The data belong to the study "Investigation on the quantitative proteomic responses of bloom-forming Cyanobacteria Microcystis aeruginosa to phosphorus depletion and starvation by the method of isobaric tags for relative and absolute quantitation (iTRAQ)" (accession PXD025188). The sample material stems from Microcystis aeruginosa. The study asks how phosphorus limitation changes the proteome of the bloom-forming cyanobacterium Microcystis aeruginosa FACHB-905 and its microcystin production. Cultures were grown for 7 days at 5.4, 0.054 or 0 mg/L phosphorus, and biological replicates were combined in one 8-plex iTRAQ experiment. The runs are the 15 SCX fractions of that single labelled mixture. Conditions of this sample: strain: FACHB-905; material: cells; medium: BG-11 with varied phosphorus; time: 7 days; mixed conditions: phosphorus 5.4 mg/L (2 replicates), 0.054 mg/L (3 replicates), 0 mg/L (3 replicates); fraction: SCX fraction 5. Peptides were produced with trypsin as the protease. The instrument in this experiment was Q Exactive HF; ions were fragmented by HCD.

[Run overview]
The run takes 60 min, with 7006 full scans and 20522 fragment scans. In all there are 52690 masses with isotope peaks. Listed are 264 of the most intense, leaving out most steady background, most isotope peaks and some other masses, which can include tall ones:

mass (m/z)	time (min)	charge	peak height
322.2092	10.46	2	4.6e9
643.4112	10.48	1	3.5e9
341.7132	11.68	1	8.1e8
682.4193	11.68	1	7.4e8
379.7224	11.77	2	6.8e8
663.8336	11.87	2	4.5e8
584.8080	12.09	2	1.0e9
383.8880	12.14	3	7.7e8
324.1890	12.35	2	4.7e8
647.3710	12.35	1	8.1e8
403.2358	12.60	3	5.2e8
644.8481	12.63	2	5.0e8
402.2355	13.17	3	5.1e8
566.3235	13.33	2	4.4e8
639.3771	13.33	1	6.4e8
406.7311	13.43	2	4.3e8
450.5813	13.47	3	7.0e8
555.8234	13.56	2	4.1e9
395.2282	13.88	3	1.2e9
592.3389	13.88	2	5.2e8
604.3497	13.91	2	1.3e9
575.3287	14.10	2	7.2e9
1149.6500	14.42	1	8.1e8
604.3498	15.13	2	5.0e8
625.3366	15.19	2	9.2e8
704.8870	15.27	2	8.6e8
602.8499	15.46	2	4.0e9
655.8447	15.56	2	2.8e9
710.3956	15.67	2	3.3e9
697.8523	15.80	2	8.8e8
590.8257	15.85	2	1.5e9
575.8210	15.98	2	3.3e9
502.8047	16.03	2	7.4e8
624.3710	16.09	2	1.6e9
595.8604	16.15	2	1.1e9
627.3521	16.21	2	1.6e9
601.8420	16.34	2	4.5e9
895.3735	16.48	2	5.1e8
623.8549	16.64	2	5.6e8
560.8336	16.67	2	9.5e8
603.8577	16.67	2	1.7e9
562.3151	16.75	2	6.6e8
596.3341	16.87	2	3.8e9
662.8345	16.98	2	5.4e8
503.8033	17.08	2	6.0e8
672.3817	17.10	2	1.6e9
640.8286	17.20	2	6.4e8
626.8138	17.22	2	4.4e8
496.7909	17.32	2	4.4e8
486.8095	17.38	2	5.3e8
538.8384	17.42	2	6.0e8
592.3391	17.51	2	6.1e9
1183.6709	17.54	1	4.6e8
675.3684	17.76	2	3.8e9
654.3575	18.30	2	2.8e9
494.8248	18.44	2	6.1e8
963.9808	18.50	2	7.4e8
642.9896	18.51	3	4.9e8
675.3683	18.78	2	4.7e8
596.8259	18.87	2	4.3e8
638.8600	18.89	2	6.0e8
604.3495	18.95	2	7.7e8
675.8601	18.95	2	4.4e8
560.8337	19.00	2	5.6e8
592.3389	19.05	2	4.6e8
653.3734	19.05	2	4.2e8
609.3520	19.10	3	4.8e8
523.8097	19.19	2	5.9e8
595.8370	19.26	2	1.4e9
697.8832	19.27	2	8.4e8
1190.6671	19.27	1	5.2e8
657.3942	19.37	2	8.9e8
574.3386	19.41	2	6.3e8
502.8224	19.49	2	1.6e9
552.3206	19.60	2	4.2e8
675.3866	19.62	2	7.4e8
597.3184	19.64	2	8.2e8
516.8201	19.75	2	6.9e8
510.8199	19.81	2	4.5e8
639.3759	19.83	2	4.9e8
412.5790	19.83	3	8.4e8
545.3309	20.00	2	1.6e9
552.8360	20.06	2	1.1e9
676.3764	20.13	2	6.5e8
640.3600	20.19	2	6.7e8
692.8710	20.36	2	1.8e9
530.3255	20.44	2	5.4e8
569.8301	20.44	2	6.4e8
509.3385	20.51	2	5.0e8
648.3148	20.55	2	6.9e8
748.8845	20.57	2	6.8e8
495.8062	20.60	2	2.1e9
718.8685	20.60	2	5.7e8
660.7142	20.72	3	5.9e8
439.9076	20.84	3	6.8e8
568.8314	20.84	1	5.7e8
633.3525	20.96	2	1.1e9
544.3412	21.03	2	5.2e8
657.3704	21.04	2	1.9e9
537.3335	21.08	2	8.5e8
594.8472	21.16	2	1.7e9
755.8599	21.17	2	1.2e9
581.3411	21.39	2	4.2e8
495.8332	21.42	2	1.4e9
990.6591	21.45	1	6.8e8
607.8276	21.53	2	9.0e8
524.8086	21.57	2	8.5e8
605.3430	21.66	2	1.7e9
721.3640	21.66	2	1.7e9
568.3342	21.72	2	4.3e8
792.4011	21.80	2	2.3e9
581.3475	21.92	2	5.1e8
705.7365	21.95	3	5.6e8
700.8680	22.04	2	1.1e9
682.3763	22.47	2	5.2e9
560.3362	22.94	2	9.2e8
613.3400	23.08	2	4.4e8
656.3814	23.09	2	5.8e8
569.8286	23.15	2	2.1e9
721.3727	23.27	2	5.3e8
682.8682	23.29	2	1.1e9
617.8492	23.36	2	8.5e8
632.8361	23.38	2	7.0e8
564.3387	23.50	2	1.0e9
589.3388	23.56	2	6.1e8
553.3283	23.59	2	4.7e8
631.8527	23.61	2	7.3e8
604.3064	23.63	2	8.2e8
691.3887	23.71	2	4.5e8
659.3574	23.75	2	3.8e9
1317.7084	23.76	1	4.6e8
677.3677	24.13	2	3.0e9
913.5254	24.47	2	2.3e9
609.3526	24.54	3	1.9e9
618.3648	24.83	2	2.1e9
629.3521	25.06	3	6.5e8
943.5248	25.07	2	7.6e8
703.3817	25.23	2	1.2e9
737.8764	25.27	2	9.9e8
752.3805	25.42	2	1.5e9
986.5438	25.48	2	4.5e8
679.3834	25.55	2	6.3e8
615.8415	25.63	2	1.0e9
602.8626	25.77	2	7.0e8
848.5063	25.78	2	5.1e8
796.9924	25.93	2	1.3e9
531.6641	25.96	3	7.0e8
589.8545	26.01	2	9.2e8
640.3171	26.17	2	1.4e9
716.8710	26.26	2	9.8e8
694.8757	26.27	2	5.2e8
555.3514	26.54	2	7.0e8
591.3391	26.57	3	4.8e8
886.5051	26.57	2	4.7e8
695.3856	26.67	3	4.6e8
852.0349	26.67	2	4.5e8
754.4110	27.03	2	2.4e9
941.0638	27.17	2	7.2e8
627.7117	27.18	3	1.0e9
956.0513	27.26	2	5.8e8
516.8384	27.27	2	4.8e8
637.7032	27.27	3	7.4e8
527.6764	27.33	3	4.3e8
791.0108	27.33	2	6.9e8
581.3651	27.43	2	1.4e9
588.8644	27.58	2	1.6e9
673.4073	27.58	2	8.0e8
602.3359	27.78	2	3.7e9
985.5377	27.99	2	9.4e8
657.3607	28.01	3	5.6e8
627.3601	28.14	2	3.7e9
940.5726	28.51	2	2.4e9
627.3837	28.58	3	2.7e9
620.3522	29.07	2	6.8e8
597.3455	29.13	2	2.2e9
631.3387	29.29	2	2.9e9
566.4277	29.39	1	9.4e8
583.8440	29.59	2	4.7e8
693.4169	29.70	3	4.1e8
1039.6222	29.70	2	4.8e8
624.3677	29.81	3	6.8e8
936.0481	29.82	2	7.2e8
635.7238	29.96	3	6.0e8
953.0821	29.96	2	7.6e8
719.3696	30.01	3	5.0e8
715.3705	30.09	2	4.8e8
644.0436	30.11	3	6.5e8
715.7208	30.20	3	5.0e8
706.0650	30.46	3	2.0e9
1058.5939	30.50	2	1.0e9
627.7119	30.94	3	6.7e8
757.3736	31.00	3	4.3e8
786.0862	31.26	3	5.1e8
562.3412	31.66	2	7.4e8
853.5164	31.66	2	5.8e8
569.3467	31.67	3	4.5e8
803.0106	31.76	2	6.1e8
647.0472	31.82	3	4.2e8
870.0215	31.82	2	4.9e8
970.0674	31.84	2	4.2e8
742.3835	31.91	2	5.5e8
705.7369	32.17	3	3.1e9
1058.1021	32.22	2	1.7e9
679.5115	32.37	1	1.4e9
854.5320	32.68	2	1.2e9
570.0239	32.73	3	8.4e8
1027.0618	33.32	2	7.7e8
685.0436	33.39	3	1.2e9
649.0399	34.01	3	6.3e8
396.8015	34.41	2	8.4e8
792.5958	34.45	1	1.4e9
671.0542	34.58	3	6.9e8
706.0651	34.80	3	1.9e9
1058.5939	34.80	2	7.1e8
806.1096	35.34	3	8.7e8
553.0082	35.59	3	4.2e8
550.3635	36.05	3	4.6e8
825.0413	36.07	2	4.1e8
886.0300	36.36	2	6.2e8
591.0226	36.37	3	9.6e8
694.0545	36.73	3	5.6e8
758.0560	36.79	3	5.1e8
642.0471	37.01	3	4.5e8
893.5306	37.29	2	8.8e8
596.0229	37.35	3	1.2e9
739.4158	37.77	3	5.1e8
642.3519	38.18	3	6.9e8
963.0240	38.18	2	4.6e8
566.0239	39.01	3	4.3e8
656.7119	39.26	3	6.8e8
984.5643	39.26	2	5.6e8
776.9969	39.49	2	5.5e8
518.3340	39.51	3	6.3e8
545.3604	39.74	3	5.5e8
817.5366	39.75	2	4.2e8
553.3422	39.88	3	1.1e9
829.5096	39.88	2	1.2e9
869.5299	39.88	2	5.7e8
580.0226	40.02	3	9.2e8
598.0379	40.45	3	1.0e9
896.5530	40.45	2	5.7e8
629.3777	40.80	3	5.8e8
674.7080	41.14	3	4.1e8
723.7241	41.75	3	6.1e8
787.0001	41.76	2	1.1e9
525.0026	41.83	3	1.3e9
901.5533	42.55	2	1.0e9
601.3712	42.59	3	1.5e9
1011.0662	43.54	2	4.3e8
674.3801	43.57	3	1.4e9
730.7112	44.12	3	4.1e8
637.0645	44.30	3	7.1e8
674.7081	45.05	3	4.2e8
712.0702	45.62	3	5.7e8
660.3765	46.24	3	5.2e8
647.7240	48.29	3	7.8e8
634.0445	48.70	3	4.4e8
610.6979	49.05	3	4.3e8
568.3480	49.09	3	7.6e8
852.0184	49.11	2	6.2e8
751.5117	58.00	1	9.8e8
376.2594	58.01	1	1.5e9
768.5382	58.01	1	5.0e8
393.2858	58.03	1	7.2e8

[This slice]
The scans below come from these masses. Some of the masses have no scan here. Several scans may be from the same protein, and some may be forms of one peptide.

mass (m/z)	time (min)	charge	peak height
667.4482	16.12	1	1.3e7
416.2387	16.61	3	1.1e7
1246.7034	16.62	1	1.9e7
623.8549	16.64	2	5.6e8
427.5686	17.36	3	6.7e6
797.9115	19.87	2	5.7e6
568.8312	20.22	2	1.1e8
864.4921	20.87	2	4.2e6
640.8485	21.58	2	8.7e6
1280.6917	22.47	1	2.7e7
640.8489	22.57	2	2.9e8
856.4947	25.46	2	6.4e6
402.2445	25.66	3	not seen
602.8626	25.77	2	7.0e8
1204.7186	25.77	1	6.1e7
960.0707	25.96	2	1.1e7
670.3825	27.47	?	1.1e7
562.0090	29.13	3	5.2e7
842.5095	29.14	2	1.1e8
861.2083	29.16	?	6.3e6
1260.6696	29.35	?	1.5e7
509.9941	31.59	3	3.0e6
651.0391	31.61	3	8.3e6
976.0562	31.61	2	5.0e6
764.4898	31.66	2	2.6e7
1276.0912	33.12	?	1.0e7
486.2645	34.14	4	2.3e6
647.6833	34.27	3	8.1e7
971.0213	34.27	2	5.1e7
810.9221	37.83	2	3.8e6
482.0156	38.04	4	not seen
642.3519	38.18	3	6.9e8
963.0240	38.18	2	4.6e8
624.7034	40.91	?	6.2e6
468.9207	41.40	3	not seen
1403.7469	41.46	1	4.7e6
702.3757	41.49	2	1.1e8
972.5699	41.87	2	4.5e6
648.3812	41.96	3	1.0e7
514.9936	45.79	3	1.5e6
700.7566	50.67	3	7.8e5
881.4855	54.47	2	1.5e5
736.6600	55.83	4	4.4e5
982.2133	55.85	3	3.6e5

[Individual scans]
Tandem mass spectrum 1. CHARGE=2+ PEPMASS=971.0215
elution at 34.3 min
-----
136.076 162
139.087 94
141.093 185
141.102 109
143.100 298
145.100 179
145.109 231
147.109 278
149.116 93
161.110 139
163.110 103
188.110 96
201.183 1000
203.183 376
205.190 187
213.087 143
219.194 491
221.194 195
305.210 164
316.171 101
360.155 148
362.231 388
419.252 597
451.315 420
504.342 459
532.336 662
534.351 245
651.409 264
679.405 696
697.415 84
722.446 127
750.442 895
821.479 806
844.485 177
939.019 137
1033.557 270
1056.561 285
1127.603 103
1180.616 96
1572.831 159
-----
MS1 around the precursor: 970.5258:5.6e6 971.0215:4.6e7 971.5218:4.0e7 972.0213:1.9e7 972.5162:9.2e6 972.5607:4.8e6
Fragment matches: 136.076: immonium Y, 213.087: int. PD, 305.210: cleaved tag, 360.155: int. PDF, 362.231: b1, 419.252: b2, 451.315: y1, 504.342: a3, 532.336: b3, 534.351: y2-CH4SO, 651.409: a4, 679.405: b4, 697.415: y3-CH4SO, 722.446: a5, 750.442: b5, 821.479: b6, 844.485: y4-CH4SO, 939.019: precursor-CH4SO++, 1033.557: b8, 1056.561: y6-CH4SO, 1127.603: y7-CH4SO, 1180.616: b9
ID: [iTRAQ8plex]-GGLFAAPDFYM[Oxidation]K[iTRAQ8plex], 99%
Source protein: D-fructose 1,6-bisphosphatase class 2/sedoheptulose 1,7-bisphosphatase (MAE_30020, B0JKN5)

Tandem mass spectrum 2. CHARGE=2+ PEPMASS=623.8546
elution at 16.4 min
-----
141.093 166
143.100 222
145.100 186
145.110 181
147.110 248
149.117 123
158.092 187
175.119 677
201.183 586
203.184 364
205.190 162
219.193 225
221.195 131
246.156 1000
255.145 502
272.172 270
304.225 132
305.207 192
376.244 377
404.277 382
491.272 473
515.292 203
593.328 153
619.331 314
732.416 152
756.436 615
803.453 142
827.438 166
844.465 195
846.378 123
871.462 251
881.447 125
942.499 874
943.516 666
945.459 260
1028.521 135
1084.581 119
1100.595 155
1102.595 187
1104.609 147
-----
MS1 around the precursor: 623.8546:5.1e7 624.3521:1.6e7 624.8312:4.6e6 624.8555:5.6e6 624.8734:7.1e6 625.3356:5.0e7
Fragment matches: 158.092: y1-NH3, 175.119: y1, 255.145: y2-NH3, 272.172: y2, 376.244: b1, 491.272: b2, 515.292: y5, 619.331: b3, 732.416: b4, 756.436: y7, 803.453: b5, 871.462: y8
ID: [iTRAQ8plex]-ADQIAATPR, 99%
Source protein: Curli production assembly/transport component (MAE_13660, B0JU00)

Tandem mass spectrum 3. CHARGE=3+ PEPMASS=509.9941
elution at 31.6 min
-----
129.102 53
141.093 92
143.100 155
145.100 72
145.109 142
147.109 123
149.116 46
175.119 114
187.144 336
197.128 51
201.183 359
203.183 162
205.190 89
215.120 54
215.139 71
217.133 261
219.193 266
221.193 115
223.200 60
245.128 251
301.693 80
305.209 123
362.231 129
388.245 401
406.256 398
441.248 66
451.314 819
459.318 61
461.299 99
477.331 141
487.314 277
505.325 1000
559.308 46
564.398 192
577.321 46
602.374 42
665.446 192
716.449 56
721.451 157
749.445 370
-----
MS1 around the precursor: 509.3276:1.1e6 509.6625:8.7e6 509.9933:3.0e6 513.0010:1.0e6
Fragment matches: 187.144: int. IT-CO, 197.128: int. VP, 215.139: int. IT, 217.133: int. PF-CO, 245.128: int. PF, 305.209: cleaved tag, 406.256: b1, 451.314: y1, 477.331: a2, 487.314: b2-H2O, 505.325: b2, 564.398: y2, 602.374: b3, 665.446: y3, 721.451: a4, 749.445: b4
ID: [iTRAQ8plex]-TVPFITIK[iTRAQ8plex] at M+1, 99%
Source protein: DUF3352 domain-containing protein (MAE_15980, B0JV86)

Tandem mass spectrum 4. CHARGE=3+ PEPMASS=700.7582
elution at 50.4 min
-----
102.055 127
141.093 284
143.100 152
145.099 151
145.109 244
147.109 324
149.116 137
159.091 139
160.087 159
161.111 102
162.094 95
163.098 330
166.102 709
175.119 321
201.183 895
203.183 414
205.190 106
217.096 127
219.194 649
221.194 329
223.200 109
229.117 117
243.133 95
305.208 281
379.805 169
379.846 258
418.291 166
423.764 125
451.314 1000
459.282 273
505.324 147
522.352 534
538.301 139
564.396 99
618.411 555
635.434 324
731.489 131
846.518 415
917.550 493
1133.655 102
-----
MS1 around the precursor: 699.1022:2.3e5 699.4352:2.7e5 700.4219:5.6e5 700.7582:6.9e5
Fragment matches: 102.055: immonium E, 305.208: cleaved tag, 451.314: y1, 505.324: b2, 522.352: y2, 618.411: b3, 635.434: y3, 731.489: b4, 846.518: b5, 917.550: b6, 1133.655: b8-H2O
ID: [iTRAQ8plex]-SLLIDAFSAEILAK[iTRAQ8plex] at M+1, 99%
Source protein: Fe-S cluster assembly protein (sufD, B0JGC4)

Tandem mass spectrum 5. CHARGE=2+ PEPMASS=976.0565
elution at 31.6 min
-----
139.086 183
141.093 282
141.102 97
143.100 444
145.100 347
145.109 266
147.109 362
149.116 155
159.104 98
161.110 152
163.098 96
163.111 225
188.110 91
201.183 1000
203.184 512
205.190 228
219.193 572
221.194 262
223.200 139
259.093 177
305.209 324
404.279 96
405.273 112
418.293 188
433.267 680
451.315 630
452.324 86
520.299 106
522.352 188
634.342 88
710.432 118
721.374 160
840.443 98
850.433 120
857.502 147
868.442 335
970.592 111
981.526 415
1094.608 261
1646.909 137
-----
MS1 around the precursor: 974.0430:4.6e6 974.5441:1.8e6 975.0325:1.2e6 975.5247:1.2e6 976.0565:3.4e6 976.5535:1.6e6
Fragment matches: 305.209: cleaved tag, 405.273: a1, 433.267: b1, 451.315: y1, 520.299: b2, 522.352: y2, 634.342: b4, 710.432: y4, 721.374: b5, 840.443: a6, 850.433: b6-H2O, 857.502: y5, 868.442: b6, 981.526: b7, 1094.608: b8
ID: [iTRAQ8plex]-QSGGSFIIFSTAK[iTRAQ8plex], 99%
Source protein: Curli production assembly/transport component (MAE_13660, B0JU00)

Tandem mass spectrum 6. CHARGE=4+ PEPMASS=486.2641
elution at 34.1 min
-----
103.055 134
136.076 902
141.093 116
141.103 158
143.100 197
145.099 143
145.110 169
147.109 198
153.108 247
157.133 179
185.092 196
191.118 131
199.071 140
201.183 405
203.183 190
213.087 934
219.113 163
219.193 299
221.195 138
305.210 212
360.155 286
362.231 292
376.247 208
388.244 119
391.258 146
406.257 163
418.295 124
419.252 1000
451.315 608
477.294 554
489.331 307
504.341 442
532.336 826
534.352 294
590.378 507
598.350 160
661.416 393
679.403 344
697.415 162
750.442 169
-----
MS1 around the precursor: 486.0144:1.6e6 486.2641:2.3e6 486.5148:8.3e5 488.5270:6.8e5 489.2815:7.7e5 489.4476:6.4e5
Fragment matches: 136.076: immonium Y, 305.210: cleaved tag, 360.155: int. PDF, 362.231: b1, 391.258: a2, 419.252: b2, 451.315: y1, 504.341: a3, 532.336: b3, 534.352: y2-CH4SO, 598.350: y2, 679.403: b4, 697.415: y3-CH4SO, 750.442: b5
ID: [iTRAQ8plex]-GGLFAAPDFYM[Oxidation]K[iTRAQ8plex] at M+1, 99%
Source protein: D-fructose 1,6-bisphosphatase class 2/sedoheptulose 1,7-bisphosphatase (MAE_30020, B0JKN5)

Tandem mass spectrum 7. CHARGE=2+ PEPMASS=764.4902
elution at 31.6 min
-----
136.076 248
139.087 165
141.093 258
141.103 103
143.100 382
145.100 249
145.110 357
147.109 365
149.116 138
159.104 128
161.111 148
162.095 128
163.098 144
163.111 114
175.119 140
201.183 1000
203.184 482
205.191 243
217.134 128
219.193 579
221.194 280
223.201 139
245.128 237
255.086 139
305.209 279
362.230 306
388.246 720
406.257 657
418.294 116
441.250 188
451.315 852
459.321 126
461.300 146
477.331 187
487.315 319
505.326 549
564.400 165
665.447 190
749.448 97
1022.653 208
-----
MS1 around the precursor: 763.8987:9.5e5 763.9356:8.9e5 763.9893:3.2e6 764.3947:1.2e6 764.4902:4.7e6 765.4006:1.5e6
Fragment matches: 305.209: cleaved tag, 406.257: b1, 451.315: y1, 477.331: a2, 487.315: b2-H2O, 505.326: b2, 564.400: y2, 665.447: y3, 749.448: b4, 1022.653: y6
ID: [iTRAQ8plex]-TVPFITIK[iTRAQ8plex] at M+1, 99%
Source protein: DUF3352 domain-containing protein (MAE_15980, B0JV86)

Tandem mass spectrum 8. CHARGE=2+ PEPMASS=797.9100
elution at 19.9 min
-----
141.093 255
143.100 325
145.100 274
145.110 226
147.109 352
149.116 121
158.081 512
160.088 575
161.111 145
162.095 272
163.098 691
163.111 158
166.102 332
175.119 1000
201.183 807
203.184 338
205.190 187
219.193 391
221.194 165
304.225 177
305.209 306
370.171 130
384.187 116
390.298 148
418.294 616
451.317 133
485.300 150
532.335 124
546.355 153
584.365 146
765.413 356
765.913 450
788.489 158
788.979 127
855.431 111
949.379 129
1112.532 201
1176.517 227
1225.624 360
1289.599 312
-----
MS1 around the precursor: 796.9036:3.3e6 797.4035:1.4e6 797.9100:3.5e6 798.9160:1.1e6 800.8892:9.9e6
Fragment matches: 175.119: y1, 370.171: y3-NH3, 390.298: a1, 418.294: b1, 546.355: b2, 765.413: precursor-CH4SO++, 765.913: precursor-CH4SO++ isotope, 855.431: y8-CH4SO, 1112.532: y10-CH4SO, 1176.517: y10
ID: [iTRAQ8plex]-LQEM[Oxidation]GITNPDR at M+1, 40%
Source protein: D-fructose 1,6-bisphosphatase class 2/sedoheptulose 1,7-bisphosphatase (MAE_30020, B0JKN5), if the peptide is right

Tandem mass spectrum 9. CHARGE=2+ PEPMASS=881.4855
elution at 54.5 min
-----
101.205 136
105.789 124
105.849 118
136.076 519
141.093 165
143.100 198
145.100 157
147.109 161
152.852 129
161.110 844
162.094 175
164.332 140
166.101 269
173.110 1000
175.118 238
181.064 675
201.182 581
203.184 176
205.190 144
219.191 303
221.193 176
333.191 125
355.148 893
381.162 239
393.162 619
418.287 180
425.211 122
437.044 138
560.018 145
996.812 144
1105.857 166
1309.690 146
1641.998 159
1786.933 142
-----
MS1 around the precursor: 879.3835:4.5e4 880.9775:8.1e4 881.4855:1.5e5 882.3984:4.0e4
Fragment matches: -
ID: not identified

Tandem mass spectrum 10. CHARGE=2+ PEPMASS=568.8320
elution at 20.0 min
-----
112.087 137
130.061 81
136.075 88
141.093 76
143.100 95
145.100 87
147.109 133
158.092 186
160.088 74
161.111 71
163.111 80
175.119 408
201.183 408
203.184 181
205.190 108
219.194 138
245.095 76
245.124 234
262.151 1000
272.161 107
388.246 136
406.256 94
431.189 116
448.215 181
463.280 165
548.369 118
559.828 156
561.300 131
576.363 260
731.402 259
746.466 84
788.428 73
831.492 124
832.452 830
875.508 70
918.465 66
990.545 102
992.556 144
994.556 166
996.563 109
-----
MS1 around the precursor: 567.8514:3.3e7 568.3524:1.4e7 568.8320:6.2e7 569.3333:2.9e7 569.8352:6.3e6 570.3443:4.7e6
Fragment matches: 112.087: immonium R-NH3, 158.092: y1-NH3, 175.119: y1, 245.124: y2-NH3, 262.151: y2, 406.256: b1, 431.189: y4-NH3, 448.215: y4, 463.280: b2, 548.369: a3, 559.828: precursor-H2O++, 561.300: y5, 576.363: b3, 731.402: y7, 746.466: b5, 875.508: b6
ID: [iTRAQ8plex]-TGLIGESR, 99%
Source protein: D-fructose 1,6-bisphosphatase class 2/sedoheptulose 1,7-bisphosphatase (MAE_30020, B0JKN5)

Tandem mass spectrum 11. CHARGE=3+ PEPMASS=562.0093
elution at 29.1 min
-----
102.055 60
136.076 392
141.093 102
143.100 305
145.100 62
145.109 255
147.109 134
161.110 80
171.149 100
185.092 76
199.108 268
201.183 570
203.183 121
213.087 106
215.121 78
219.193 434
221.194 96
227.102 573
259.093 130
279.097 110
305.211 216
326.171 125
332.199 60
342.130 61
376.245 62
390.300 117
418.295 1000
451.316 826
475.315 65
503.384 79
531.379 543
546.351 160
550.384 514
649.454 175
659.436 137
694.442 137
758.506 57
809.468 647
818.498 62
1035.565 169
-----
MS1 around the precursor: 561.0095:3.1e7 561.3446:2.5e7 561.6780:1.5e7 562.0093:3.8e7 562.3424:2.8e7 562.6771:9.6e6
Fragment matches: 102.055: immonium E, 136.076: immonium Y, 185.092: int. DP-CO, 199.108: int. PE-CO, 213.087: int. DP, 227.102: int. PE, 279.097: int. YD, 305.211: cleaved tag, 326.171: int. PEV, 342.130: int. DPE, 390.300: a1, 418.295: b1, 451.316: y1, 503.384: a2, 531.379: b2, 550.384: y2, 649.454: y3, 694.442: b3, 809.468: b4, 1035.565: b6
ID: [iTRAQ8plex]-LIYDPEVVK[iTRAQ8plex], 99%
Source protein: D-fructose 1,6-bisphosphatase class 2/sedoheptulose 1,7-bisphosphatase (MAE_30020, B0JKN5)

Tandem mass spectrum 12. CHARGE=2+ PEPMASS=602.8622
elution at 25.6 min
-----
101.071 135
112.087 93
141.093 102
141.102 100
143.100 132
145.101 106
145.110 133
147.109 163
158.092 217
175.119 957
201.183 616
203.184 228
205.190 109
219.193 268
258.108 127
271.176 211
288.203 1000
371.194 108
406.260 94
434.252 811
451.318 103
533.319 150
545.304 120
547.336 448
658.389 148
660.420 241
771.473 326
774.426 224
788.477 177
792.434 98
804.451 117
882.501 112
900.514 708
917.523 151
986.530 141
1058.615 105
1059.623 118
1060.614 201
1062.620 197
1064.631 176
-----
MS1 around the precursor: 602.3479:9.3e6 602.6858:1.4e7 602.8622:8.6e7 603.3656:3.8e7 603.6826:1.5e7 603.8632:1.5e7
Fragment matches: 101.071: immonium Q, 112.087: immonium R-NH3, 158.092: y1-NH3, 175.119: y1, 258.108: int. QE, 271.176: y2-NH3, 288.203: y2, 371.194: int. IQE, 406.260: a1, 434.252: b1, 545.304: y4, 547.336: b2, 658.389: y5, 660.420: b3, 771.473: y6, 788.477: b4, 917.523: b5
ID: [iTRAQ8plex]-ELIQEIR, 99%
Source protein: D-fructose 1,6-bisphosphatase class 2/sedoheptulose 1,7-bisphosphatase (MAE_30020, B0JKN5)

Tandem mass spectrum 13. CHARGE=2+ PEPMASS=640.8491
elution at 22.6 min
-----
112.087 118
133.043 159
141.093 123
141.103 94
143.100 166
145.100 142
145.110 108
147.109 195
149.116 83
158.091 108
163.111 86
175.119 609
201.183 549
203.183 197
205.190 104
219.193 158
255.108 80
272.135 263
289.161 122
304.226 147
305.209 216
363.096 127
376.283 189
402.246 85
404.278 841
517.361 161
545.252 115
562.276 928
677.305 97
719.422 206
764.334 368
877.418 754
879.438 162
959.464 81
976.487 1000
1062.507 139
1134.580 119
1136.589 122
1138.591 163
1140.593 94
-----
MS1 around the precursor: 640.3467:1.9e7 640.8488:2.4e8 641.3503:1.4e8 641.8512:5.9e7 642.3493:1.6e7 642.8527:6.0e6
Fragment matches: 112.087: immonium R-NH3, 133.043: immonium C(cam), 158.091: y1-NH3, 175.119: y1, 272.135: y2-NH3, 289.161: y2, 363.096: int. SDC[Carbamidomethyl], 376.283: a1, 402.246: y3, 404.278: b1, 517.361: b2, 545.252: y4-NH3, 562.276: y4, 677.305: y5, 719.422: b4, 764.334: y6, 877.418: y7
ID: [iTRAQ8plex]-VLSDC[Carbamidomethyl]LNR, 99%
Source protein: D-fructose 1,6-bisphosphatase class 2/sedoheptulose 1,7-bisphosphatase (MAE_30020, B0JKN5)

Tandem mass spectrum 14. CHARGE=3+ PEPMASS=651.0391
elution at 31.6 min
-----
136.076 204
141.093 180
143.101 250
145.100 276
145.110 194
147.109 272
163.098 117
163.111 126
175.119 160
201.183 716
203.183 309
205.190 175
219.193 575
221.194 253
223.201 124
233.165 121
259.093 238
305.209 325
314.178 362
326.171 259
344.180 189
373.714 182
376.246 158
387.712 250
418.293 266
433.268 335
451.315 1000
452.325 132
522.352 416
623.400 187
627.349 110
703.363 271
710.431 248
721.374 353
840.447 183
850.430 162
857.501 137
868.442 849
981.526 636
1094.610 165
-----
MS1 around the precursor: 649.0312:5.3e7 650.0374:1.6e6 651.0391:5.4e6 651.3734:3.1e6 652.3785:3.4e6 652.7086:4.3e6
The same neutral mass as scan 5, in a different charge state and at about the same time. Shared peaks include that scan's b5, b6, b7, b8, y1, y2, y4 and y5.
Fragment matches: 305.209: cleaved tag, 433.268: b1, 451.315: y1, 522.352: y2, 623.400: y3, 703.363: b5-H2O, 710.431: y4, 721.374: b5, 840.447: a6, 850.430: b6-H2O, 857.501: y5, 868.442: b6, 981.526: b7, 1094.610: b8
ID: [iTRAQ8plex]-QSGGSFIIFSTAK[iTRAQ8plex], 99%
Source protein: Curli production assembly/transport component (MAE_13660, B0JU00)

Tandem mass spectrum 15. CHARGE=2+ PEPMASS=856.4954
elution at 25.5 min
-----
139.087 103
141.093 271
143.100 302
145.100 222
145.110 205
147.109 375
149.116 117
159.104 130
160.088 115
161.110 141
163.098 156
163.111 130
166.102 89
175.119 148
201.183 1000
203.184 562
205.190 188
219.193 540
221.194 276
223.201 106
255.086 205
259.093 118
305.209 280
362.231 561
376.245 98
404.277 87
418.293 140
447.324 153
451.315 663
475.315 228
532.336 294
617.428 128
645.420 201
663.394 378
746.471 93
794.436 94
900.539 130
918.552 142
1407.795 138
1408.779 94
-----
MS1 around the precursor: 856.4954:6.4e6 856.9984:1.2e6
Fragment matches: 305.209: cleaved tag, 362.231: b1, 447.324: a2, 451.315: y1, 475.315: b2, 532.336: b3, 617.428: a4, 645.420: b4, 663.394: y3, 746.471: b5, 794.436: y4, 900.539: b7-H2O, 918.552: b7
ID: [iTRAQ8plex]-GIGITATMPDK[iTRAQ8plex], 99%
Source protein: DUF3352 domain-containing protein (MAE_15980, B0JV86)

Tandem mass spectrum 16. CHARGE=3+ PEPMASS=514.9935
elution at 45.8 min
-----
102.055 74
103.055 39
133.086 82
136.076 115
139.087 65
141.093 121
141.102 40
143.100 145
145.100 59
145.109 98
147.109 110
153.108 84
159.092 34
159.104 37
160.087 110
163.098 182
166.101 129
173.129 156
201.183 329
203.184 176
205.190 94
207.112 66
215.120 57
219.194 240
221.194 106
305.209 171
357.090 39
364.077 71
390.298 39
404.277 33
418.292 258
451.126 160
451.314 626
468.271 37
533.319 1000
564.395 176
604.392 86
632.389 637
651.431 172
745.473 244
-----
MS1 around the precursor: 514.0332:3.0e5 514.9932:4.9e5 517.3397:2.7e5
Fragment matches: 305.209: cleaved tag, 390.298: a1, 418.292: b1, 451.314: y1, 533.319: b2, 564.395: y2, 604.392: a3, 632.389: b3, 651.431: y3, 745.473: b4
ID: [iTRAQ8plex]-IDVLFSLK[iTRAQ8plex], 99%
Source protein: DUF3352 domain-containing protein (MAE_15980, B0JV86)

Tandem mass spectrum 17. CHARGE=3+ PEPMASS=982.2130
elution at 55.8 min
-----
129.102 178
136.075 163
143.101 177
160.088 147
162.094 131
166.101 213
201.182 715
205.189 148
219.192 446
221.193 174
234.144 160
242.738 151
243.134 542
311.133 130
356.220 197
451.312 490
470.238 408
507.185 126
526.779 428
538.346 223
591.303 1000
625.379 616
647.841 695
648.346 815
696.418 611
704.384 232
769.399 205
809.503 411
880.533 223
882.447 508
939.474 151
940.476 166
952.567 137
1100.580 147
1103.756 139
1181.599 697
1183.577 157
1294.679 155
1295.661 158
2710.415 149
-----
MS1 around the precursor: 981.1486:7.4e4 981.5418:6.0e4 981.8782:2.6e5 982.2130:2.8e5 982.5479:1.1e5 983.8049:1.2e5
Fragment matches: 451.312: y1, 538.346: y2, 625.379: y3, 696.418: y4, 809.503: y5, 880.533: y6, 882.447: b5, 939.474: b6, 940.476: b6 isotope, 1181.599: b8, 1294.679: b9
ID: [iTRAQ8plex]-M[Oxidation]ESTLGLEIIEVVEQAAIASSK[iTRAQ8plex] at M+2, 90%
Source protein: D-fructose 1,6-bisphosphatase class 2/sedoheptulose 1,7-bisphosphatase (MAE_30020, B0JKN5)

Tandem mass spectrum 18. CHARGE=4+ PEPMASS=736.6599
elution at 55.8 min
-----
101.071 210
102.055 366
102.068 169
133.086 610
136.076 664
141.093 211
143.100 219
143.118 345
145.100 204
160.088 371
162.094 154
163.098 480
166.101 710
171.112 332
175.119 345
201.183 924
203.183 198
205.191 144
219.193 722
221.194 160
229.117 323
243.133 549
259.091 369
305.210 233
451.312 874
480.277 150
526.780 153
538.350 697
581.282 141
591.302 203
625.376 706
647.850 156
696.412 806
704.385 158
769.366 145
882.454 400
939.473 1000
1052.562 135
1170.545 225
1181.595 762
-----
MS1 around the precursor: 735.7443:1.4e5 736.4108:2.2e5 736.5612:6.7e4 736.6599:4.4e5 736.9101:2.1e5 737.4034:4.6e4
Fragment matches: 101.071: immonium Q, 102.055: immonium E, 305.210: cleaved tag, 451.312: y1, 538.350: y2, 581.282: b2, 625.376: y3, 696.412: y4, 769.366: b4, 882.454: b5, 939.473: b6, 1052.562: b7, 1181.595: b8
ID: [iTRAQ8plex]-M[Oxidation]ESTLGLEIIEVVEQAAIASSK[iTRAQ8plex] at M+1, 90%
Source protein: D-fructose 1,6-bisphosphatase class 2/sedoheptulose 1,7-bisphosphatase (MAE_30020, B0JKN5)

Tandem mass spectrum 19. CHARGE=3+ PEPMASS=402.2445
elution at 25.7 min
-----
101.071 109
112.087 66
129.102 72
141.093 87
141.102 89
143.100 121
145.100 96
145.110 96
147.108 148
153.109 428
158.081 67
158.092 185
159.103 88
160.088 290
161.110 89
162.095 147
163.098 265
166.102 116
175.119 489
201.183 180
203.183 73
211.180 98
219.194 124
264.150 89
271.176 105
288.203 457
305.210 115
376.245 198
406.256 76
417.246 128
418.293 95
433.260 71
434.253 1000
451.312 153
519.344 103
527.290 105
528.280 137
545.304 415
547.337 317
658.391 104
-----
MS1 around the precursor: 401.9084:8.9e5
The same neutral mass as scan 12, at another charge and at about the same time. Shared peaks include scan 12's b1, b2, y1, y2, y4 and y5.
Fragment matches: 101.071: immonium Q, 112.087: immonium R-NH3, 158.092: y1-NH3, 175.119: y1, 264.150: y4-H2O++, 271.176: y2-NH3, 288.203: y2, 305.210: cleaved tag, 406.256: a1, 417.246: y3, 434.253: b1, 519.344: a2, 527.290: y4-H2O, 528.280: y4-NH3, 545.304: y4, 547.337: b2, 658.391: y5
ID: [iTRAQ8plex]-ELIQEIR, 99%
Source protein: D-fructose 1,6-bisphosphatase class 2/sedoheptulose 1,7-bisphosphatase (MAE_30020, B0JKN5)

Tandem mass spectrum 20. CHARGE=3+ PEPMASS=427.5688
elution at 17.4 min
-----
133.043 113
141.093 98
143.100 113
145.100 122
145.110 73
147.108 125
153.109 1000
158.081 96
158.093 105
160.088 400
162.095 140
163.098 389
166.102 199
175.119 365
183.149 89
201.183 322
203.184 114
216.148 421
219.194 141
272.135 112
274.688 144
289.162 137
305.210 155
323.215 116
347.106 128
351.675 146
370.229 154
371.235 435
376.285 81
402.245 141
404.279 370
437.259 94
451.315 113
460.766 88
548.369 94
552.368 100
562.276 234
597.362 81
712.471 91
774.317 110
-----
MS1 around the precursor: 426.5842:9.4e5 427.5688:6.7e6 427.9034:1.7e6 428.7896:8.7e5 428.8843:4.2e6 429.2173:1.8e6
Same neutral mass as scan 13, at another charge, but 5 min earlier. Shared peaks include scan 13's b1, y1, y2, y3 and y4.
Fragment matches: 133.043: immonium C(cam), 158.093: y1-NH3, 175.119: y1, 272.135: y2-NH3, 289.162: y2, 376.285: a1, 402.245: y3, 404.279: b1, 562.276: y4
ID: [iTRAQ8plex]-VLSDC[Carbamidomethyl]LNR, 99%
Source protein: D-fructose 1,6-bisphosphatase class 2/sedoheptulose 1,7-bisphosphatase (MAE_30020, B0JKN5)

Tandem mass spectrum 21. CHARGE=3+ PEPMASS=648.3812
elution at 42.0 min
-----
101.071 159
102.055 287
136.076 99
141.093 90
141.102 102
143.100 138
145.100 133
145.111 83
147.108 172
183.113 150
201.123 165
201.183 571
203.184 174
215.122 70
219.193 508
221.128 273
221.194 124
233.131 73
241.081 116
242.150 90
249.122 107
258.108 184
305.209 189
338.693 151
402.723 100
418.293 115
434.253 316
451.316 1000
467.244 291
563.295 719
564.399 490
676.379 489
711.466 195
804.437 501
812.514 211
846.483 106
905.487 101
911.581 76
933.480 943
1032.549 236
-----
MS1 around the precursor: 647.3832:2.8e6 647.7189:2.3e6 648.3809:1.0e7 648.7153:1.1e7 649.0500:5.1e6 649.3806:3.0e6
Fragment matches: 101.071: immonium Q, 102.055: immonium E, 183.113: int. VT-H2O, 201.123: int. VT, 221.128: int. TF-CO, 242.150: int. LQ, 249.122: int. TF, 258.108: int. QE, 305.209: cleaved tag, 434.253: b1, 451.316: y1, 563.295: b2, 564.399: y2, 676.379: b3, 711.466: y3, 804.437: b4, 812.514: y4, 905.487: a5, 911.581: y5, 933.480: b5, 1032.549: b6
ID: [iTRAQ8plex]-EELQEVVTFLK[iTRAQ8plex], 99%
Source protein: ATP-dependent zinc metalloprotease FtsH (ftsH, B0JX73)

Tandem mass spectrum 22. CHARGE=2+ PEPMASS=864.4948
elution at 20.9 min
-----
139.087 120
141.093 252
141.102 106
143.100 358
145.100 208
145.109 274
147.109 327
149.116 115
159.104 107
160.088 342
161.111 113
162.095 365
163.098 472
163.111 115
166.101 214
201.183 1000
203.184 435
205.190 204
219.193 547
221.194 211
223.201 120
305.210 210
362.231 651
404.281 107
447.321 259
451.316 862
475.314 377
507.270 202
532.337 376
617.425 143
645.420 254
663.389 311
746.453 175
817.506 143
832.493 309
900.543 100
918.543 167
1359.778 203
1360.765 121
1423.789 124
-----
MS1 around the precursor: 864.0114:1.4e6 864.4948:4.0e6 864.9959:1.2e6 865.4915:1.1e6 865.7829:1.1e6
Relative to scan 15, this peptide measures about 16.00 Da heavier. Recurring here: scan 15's b1, b2, b3, b4, b7, y1 and y3.
Fragment matches: 305.210: cleaved tag, 362.231: b1, 447.321: a2, 451.316: y1, 475.314: b2, 532.337: b3, 617.425: a4, 645.420: b4, 663.389: y3, 817.506: b6, 832.493: precursor-CH4SO++, 900.543: b7-H2O, 918.543: b7
ID: [iTRAQ8plex]-GIGITATM[Oxidation]PDK[iTRAQ8plex], 99%
Source protein: DUF3352 domain-containing protein (MAE_15980, B0JV86)

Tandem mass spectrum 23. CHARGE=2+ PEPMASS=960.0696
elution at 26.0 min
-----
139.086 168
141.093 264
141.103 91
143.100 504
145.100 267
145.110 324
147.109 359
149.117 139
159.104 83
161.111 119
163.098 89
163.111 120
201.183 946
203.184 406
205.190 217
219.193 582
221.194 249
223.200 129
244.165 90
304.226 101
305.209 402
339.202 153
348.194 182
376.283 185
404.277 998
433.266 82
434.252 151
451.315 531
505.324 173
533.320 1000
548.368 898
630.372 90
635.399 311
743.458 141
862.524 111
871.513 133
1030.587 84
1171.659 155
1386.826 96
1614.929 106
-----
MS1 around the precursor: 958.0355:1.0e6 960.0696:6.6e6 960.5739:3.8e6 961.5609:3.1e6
Fragment matches: 305.209: cleaved tag, 339.202: int. PIQ, 376.283: a1, 404.277: b1, 451.315: y1, 505.324: a2, 533.320: b2, 548.368: y2, 630.372: b3, 635.399: y3, 743.458: b4, 862.524: y5, 871.513: b5, 1171.659: b8, 1386.826: y10
ID: [iTRAQ8plex]-VEPIQSVNISPK[iTRAQ8plex], 99%
Source protein: ABC-transporter membrane fusion protein (MAE_31170, B0JL00)

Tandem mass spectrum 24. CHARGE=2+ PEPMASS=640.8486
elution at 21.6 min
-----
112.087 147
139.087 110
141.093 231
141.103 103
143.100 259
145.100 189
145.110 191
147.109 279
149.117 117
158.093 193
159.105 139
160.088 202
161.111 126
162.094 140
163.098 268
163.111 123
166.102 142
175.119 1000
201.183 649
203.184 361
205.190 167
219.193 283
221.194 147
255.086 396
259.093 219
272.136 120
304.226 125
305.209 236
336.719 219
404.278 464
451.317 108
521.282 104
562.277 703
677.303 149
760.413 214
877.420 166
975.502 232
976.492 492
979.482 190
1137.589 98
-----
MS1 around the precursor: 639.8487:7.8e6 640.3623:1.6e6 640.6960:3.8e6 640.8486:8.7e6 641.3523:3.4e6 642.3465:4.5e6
The same precursor as scan 13. Shared peaks include scan 13's b1, y1, y4, y5 and y7.
Fragment matches: 112.087: immonium R-NH3, 158.093: y1-NH3, 175.119: y1, 272.136: y2-NH3, 404.278: b1, 562.277: y4, 677.303: y5, 877.420: y7
ID: [iTRAQ8plex]-VLSDC[Carbamidomethyl]LNR, 99%
Source protein: D-fructose 1,6-bisphosphatase class 2/sedoheptulose 1,7-bisphosphatase (MAE_30020, B0JKN5)

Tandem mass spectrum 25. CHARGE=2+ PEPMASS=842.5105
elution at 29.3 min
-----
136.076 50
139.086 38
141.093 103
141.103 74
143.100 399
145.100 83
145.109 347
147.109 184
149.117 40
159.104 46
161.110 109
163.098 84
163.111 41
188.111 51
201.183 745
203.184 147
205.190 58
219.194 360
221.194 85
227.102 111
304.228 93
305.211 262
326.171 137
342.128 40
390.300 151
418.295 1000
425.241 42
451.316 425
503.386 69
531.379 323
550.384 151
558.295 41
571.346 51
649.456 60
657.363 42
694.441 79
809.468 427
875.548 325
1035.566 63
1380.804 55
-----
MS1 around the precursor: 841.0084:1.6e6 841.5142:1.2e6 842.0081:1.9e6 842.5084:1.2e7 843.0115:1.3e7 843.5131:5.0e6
Same neutral mass as scan 11, in a different charge state and at about the same time. Shared peaks include scan 11's b1, b2, b3, b4, b6, y1, y2 and y3.
Fragment matches: 136.076: immonium Y, 227.102: int. PE, 305.211: cleaved tag, 326.171: int. PEV, 342.128: int. DPE, 390.300: a1, 418.295: b1, 425.241: int. PEVV, 451.316: y1, 503.386: a2, 531.379: b2, 550.384: y2, 649.456: y3, 694.441: b3, 809.468: b4, 875.548: y5, 1035.566: b6
ID: [iTRAQ8plex]-LIYDPEVVK[iTRAQ8plex], 99%
Source protein: D-fructose 1,6-bisphosphatase class 2/sedoheptulose 1,7-bisphosphatase (MAE_30020, B0JKN5)

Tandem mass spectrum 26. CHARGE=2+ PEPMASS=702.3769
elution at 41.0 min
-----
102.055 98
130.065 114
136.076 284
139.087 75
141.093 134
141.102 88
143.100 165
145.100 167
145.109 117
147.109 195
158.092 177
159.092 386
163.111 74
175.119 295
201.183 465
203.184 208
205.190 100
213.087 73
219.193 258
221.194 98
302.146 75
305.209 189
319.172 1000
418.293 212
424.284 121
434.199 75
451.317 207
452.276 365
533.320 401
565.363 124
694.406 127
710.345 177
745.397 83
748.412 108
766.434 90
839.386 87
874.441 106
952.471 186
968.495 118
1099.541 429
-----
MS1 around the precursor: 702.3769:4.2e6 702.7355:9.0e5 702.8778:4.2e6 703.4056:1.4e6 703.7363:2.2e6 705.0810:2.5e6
Fragment matches: 102.055: immonium E, 136.076: immonium Y, 158.092: y1-NH3, 175.119: y1, 302.146: y3-NH3, 319.172: y3, 424.284: a1, 434.199: y4, 452.276: b1, 565.363: b2, 694.406: b3, 710.345: y6, 839.386: y7, 952.471: y8
ID: [iTRAQ8plex]-FLEYLDSGR, 99%
Source protein: ATP-dependent zinc metalloprotease FtsH (ftsH, B0JX73)

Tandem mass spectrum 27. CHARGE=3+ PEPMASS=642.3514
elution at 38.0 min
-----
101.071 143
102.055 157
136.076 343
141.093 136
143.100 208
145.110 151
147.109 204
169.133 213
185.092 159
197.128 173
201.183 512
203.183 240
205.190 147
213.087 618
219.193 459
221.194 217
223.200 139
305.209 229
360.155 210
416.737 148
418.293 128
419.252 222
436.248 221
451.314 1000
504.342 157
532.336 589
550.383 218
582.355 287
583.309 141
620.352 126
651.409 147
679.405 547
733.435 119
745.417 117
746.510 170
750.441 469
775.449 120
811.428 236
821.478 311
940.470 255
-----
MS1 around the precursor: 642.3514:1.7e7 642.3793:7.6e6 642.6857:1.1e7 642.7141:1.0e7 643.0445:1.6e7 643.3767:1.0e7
Compared with scan 1, the neutral mass is about 16.00 Da lighter. Recurring here: scan 1's b2, b3, b4, b5, b6 and y1.
Fragment matches: 136.076: immonium Y, 305.209: cleaved tag, 360.155: int. PDF, 419.252: b2, 451.314: y1, 504.342: a3, 532.336: b3, 582.355: y2, 651.409: a4, 679.405: b4, 745.417: y3, 750.441: b5, 821.478: b6
ID: [iTRAQ8plex]-GGLFAAPDFYMK[iTRAQ8plex], 99%
Source protein: D-fructose 1,6-bisphosphatase class 2/sedoheptulose 1,7-bisphosphatase (MAE_30020, B0JKN5)

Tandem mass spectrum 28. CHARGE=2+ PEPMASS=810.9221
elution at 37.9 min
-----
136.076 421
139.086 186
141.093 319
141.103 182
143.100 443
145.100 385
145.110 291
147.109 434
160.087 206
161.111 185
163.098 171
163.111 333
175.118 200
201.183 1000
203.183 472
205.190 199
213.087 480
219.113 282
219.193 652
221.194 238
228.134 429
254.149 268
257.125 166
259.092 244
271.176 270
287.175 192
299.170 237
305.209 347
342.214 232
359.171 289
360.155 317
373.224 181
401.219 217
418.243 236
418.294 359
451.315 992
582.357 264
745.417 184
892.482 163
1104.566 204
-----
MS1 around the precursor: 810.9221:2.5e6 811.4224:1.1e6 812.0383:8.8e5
Against scan 27, this peptide measures about 304.20 Da lighter. Recurring here: that scan's y1, y2 and y3. Moved by the same mass: that scan's b3 to 228.134.
Fragment matches: 136.076: immonium Y, 228.134: b3, 305.209: cleaved tag, 360.155: int. PDF, 451.315: y1, 582.357: y2, 745.417: y3, 892.482: y4, 1104.566: y6
ID: GGLFAAPDFYMK[iTRAQ8plex], 98%
Source protein: D-fructose 1,6-bisphosphatase class 2/sedoheptulose 1,7-bisphosphatase (MAE_30020, B0JKN5)

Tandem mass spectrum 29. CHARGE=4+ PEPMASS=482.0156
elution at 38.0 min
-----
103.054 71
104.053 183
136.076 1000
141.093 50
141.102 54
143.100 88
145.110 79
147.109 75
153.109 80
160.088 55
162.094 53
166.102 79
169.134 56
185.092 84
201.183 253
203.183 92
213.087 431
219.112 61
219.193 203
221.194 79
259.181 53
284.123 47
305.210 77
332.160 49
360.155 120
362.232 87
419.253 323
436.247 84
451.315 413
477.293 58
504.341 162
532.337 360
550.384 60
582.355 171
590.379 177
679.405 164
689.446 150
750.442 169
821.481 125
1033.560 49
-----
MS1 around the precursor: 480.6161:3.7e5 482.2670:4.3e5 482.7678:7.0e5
Same neutral mass as scan 27, in a different charge state and at about the same time. Recurring here: that scan's b2, b3, b4, b5, b6, y1 and y2.
Fragment matches: 104.053: immonium M, 136.076: immonium Y, 185.092: int. PD-CO, 213.087: int. PD, 219.112: int. FA, 284.123: int. APD, 305.210: cleaved tag, 360.155: int. PDF, 362.232: b1, 419.253: b2, 451.315: y1, 504.341: a3, 532.337: b3, 582.355: y2, 679.405: b4, 750.442: b5, 821.481: b6, 1033.560: b8
ID: [iTRAQ8plex]-GGLFAAPDFYMK[iTRAQ8plex], 99%
Source protein: D-fructose 1,6-bisphosphatase class 2/sedoheptulose 1,7-bisphosphatase (MAE_30020, B0JKN5)

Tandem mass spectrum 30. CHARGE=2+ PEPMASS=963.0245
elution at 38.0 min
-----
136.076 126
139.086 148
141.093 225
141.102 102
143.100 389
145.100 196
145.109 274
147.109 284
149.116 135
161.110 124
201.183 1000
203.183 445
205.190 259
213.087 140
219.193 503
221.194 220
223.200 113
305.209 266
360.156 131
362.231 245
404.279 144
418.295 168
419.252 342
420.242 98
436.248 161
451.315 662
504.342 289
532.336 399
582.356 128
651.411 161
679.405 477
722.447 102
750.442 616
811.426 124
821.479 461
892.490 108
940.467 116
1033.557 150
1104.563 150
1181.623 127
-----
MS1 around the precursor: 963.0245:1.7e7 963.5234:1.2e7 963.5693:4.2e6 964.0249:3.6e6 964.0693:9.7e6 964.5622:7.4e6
Same neutral mass as scan 29, in a different charge state and at about the same time. Recurring here: scan 29's b2, b3, b4, b5, b6, b8, y1 and y2.
Fragment matches: 136.076: immonium Y, 213.087: int. PD, 305.209: cleaved tag, 360.156: int. PDF, 362.231: b1, 419.252: b2, 451.315: y1, 504.342: a3, 532.336: b3, 582.356: y2, 651.411: a4, 679.405: b4, 722.447: a5, 750.442: b5, 821.479: b6, 892.490: y4, 1033.557: b8, 1104.563: y6
ID: [iTRAQ8plex]-GGLFAAPDFYMK[iTRAQ8plex], 99%
Source protein: D-fructose 1,6-bisphosphatase class 2/sedoheptulose 1,7-bisphosphatase (MAE_30020, B0JKN5)

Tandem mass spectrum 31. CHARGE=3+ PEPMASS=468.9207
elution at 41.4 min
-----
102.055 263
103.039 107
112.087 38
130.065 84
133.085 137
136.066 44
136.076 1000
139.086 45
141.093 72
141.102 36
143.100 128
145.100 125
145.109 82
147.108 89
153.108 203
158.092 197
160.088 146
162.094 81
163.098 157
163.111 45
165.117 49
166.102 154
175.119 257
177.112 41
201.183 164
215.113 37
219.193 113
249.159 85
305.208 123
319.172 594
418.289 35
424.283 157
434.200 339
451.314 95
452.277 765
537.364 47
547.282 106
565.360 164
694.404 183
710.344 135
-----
Fragment matches: 102.055: immonium E, 112.087: immonium R-NH3, 136.076: immonium Y, 158.092: y1-NH3, 160.088: y3++, 175.119: y1, 215.113: y2-NH3, 319.172: y3, 424.283: a1, 434.200: y4, 452.277: b1, 537.364: a2, 547.282: y5, 565.360: b2, 694.404: b3, 710.344: y6
ID: [iTRAQ8plex]-FLEYLDSGR at M+1, 99%
Source protein: ATP-dependent zinc metalloprotease FtsH (ftsH, B0JX73)

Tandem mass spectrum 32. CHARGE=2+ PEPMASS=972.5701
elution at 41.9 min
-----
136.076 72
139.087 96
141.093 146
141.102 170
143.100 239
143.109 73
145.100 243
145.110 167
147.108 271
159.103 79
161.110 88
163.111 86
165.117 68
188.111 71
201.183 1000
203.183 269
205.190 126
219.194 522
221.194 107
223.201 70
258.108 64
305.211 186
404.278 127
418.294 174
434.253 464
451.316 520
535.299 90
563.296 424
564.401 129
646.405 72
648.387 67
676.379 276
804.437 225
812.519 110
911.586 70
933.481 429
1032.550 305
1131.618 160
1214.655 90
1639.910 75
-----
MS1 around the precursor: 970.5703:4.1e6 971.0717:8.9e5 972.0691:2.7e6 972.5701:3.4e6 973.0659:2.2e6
Fragment matches: 258.108: int. QE, 305.211: cleaved tag, 434.253: b1, 451.316: y1, 535.299: a2, 563.296: b2, 564.401: y2, 648.387: a3, 676.379: b3, 804.437: b4, 812.519: y4, 911.586: y5, 933.481: b5, 1032.550: b6, 1131.618: b7, 1214.655: b8-H2O
ID: [iTRAQ8plex]-EELQEVVTFLK[iTRAQ8plex] at M+1, 99%
Source protein: ATP-dependent zinc metalloprotease FtsH (ftsH, B0JX73)

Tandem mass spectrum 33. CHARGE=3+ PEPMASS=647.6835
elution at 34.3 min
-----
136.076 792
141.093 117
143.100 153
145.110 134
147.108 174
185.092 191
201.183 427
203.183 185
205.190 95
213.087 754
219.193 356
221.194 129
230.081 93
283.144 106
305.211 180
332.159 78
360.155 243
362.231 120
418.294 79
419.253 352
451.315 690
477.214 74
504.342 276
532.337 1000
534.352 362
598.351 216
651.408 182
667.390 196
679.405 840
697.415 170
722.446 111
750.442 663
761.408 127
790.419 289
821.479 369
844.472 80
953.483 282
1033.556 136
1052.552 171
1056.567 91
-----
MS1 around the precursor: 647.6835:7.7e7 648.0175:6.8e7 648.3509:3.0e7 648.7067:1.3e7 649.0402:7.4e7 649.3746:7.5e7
The same neutral mass as scan 1, at another charge and at about the same time. The peaks in common include scan 1's b1, b2, b3, b4, b5, b6, b8 and y1.
Fragment matches: 136.076: immonium Y, 185.092: int. PD-CO, 213.087: int. PD, 305.211: cleaved tag, 360.155: int. PDF, 362.231: b1, 419.253: b2, 451.315: y1, 504.342: a3, 532.337: b3, 534.352: y2-CH4SO, 598.351: y2, 651.408: a4, 679.405: b4, 697.415: y3-CH4SO, 722.446: a5, 750.442: b5, 761.408: y3, 821.479: b6, 1033.556: b8, 1056.567: y6-CH4SO
ID: [iTRAQ8plex]-GGLFAAPDFYM[Oxidation]K[iTRAQ8plex], 99%
Source protein: D-fructose 1,6-bisphosphatase class 2/sedoheptulose 1,7-bisphosphatase (MAE_30020, B0JKN5)

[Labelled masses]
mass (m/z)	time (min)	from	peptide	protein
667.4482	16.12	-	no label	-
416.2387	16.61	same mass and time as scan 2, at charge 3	[iTRAQ8plex]-ADQIAATPR	Curli production assembly/transport component (B0JU00)
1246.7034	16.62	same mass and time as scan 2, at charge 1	[iTRAQ8plex]-ADQIAATPR	Curli production assembly/transport component (B0JU00)
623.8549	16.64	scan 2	[iTRAQ8plex]-ADQIAATPR	Curli production assembly/transport component (B0JU00)
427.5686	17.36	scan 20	[iTRAQ8plex]-VLSDC[Carbamidomethyl]LNR	MAE_30020
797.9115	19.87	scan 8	[iTRAQ8plex]-LQEM[Oxidation]GITNPDR at M+1 (only a guess)	MAE_30020, if the peptide is right
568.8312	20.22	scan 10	[iTRAQ8plex]-TGLIGESR	MAE_30020
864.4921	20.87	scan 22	[iTRAQ8plex]-GIGITATM[Oxidation]PDK[iTRAQ8plex]	DUF3352 domain-containing protein (B0JV86)
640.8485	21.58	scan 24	[iTRAQ8plex]-VLSDC[Carbamidomethyl]LNR	MAE_30020
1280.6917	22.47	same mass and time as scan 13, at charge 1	[iTRAQ8plex]-VLSDC[Carbamidomethyl]LNR	MAE_30020
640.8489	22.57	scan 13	[iTRAQ8plex]-VLSDC[Carbamidomethyl]LNR	MAE_30020
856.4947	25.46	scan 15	[iTRAQ8plex]-GIGITATMPDK[iTRAQ8plex]	DUF3352 domain-containing protein (B0JV86)
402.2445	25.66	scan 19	[iTRAQ8plex]-ELIQEIR	MAE_30020
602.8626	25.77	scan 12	[iTRAQ8plex]-ELIQEIR	MAE_30020
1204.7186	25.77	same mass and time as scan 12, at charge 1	[iTRAQ8plex]-ELIQEIR	MAE_30020
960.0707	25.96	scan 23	[iTRAQ8plex]-VEPIQSVNISPK[iTRAQ8plex]	ABC-transporter membrane fusion protein (B0JL00)
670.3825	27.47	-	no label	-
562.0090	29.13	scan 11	[iTRAQ8plex]-LIYDPEVVK[iTRAQ8plex]	MAE_30020
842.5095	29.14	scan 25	[iTRAQ8plex]-LIYDPEVVK[iTRAQ8plex]	MAE_30020
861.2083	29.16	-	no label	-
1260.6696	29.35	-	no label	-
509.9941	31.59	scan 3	[iTRAQ8plex]-TVPFITIK[iTRAQ8plex] at M+1	DUF3352 domain-containing protein (B0JV86)
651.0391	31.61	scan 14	[iTRAQ8plex]-QSGGSFIIFSTAK[iTRAQ8plex]	Curli production assembly/transport component (B0JU00)
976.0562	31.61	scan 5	[iTRAQ8plex]-QSGGSFIIFSTAK[iTRAQ8plex]	Curli production assembly/transport component (B0JU00)
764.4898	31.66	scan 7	[iTRAQ8plex]-TVPFITIK[iTRAQ8plex] at M+1	DUF3352 domain-containing protein (B0JV86)
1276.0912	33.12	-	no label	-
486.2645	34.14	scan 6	[iTRAQ8plex]-GGLFAAPDFYM[Oxidation]K[iTRAQ8plex] at M+1	MAE_30020
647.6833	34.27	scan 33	[iTRAQ8plex]-GGLFAAPDFYM[Oxidation]K[iTRAQ8plex]	MAE_30020
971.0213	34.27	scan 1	[iTRAQ8plex]-GGLFAAPDFYM[Oxidation]K[iTRAQ8plex]	MAE_30020
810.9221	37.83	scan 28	GGLFAAPDFYMK[iTRAQ8plex]	MAE_30020
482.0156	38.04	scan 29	[iTRAQ8plex]-GGLFAAPDFYMK[iTRAQ8plex]	MAE_30020
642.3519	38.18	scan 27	[iTRAQ8plex]-GGLFAAPDFYMK[iTRAQ8plex]	MAE_30020
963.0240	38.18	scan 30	[iTRAQ8plex]-GGLFAAPDFYMK[iTRAQ8plex]	MAE_30020
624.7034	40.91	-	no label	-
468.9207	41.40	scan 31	[iTRAQ8plex]-FLEYLDSGR at M+1	ftsH
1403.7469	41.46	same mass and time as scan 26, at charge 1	[iTRAQ8plex]-FLEYLDSGR	ftsH
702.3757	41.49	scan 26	[iTRAQ8plex]-FLEYLDSGR	ftsH
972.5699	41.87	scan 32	[iTRAQ8plex]-EELQEVVTFLK[iTRAQ8plex] at M+1	ftsH
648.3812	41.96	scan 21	[iTRAQ8plex]-EELQEVVTFLK[iTRAQ8plex]	ftsH
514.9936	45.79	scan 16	[iTRAQ8plex]-IDVLFSLK[iTRAQ8plex]	DUF3352 domain-containing protein (B0JV86)
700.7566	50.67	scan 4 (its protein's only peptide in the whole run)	[iTRAQ8plex]-SLLIDAFSAEILAK[iTRAQ8plex] at M+1	sufD (rests on one peptide)
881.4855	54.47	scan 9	no label	-
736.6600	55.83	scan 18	[iTRAQ8plex]-M[Oxidation]ESTLGLEIIEVVEQAAIASSK[iTRAQ8plex] at M+1	MAE_30020
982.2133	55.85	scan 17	[iTRAQ8plex]-M[Oxidation]ESTLGLEIIEVVEQAAIASSK[iTRAQ8plex] at M+2	MAE_30020

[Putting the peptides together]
- Scans 1, 6, 10, 11, 12, 13, 17, 18, 19, 20, 24, 25, 27, 28, 29, 30 and 33: 6 peptides of D-fructose 1,6-bisphosphatase class 2/sedoheptulose 1,7-bisphosphatase (MAE_30020, B0JKN5). These scans cover residues 1-22, 122-133, 157-164, 181-187 and 244-260 of its 345 residues. Scan 8 may belong here too.
- Scans 2, 5 and 14: 2 peptides of Curli production assembly/transport component (MAE_13660, B0JU00). These scans cover residues 147-159 and 234-242 of its 333 residues.
- Scans 3, 7, 15, 16 and 22: 3 peptides of DUF3352 domain-containing protein (MAE_15980, B0JV86). These scans cover residues 395-402, 504-514 and 519-526 of its 529 residues.
- Scans 21, 26, 31 and 32: 2 peptides of ATP-dependent zinc metalloprotease FtsH (ftsH, B0JX73). These scans cover residues 48-56 and 183-193 of its 628 residues.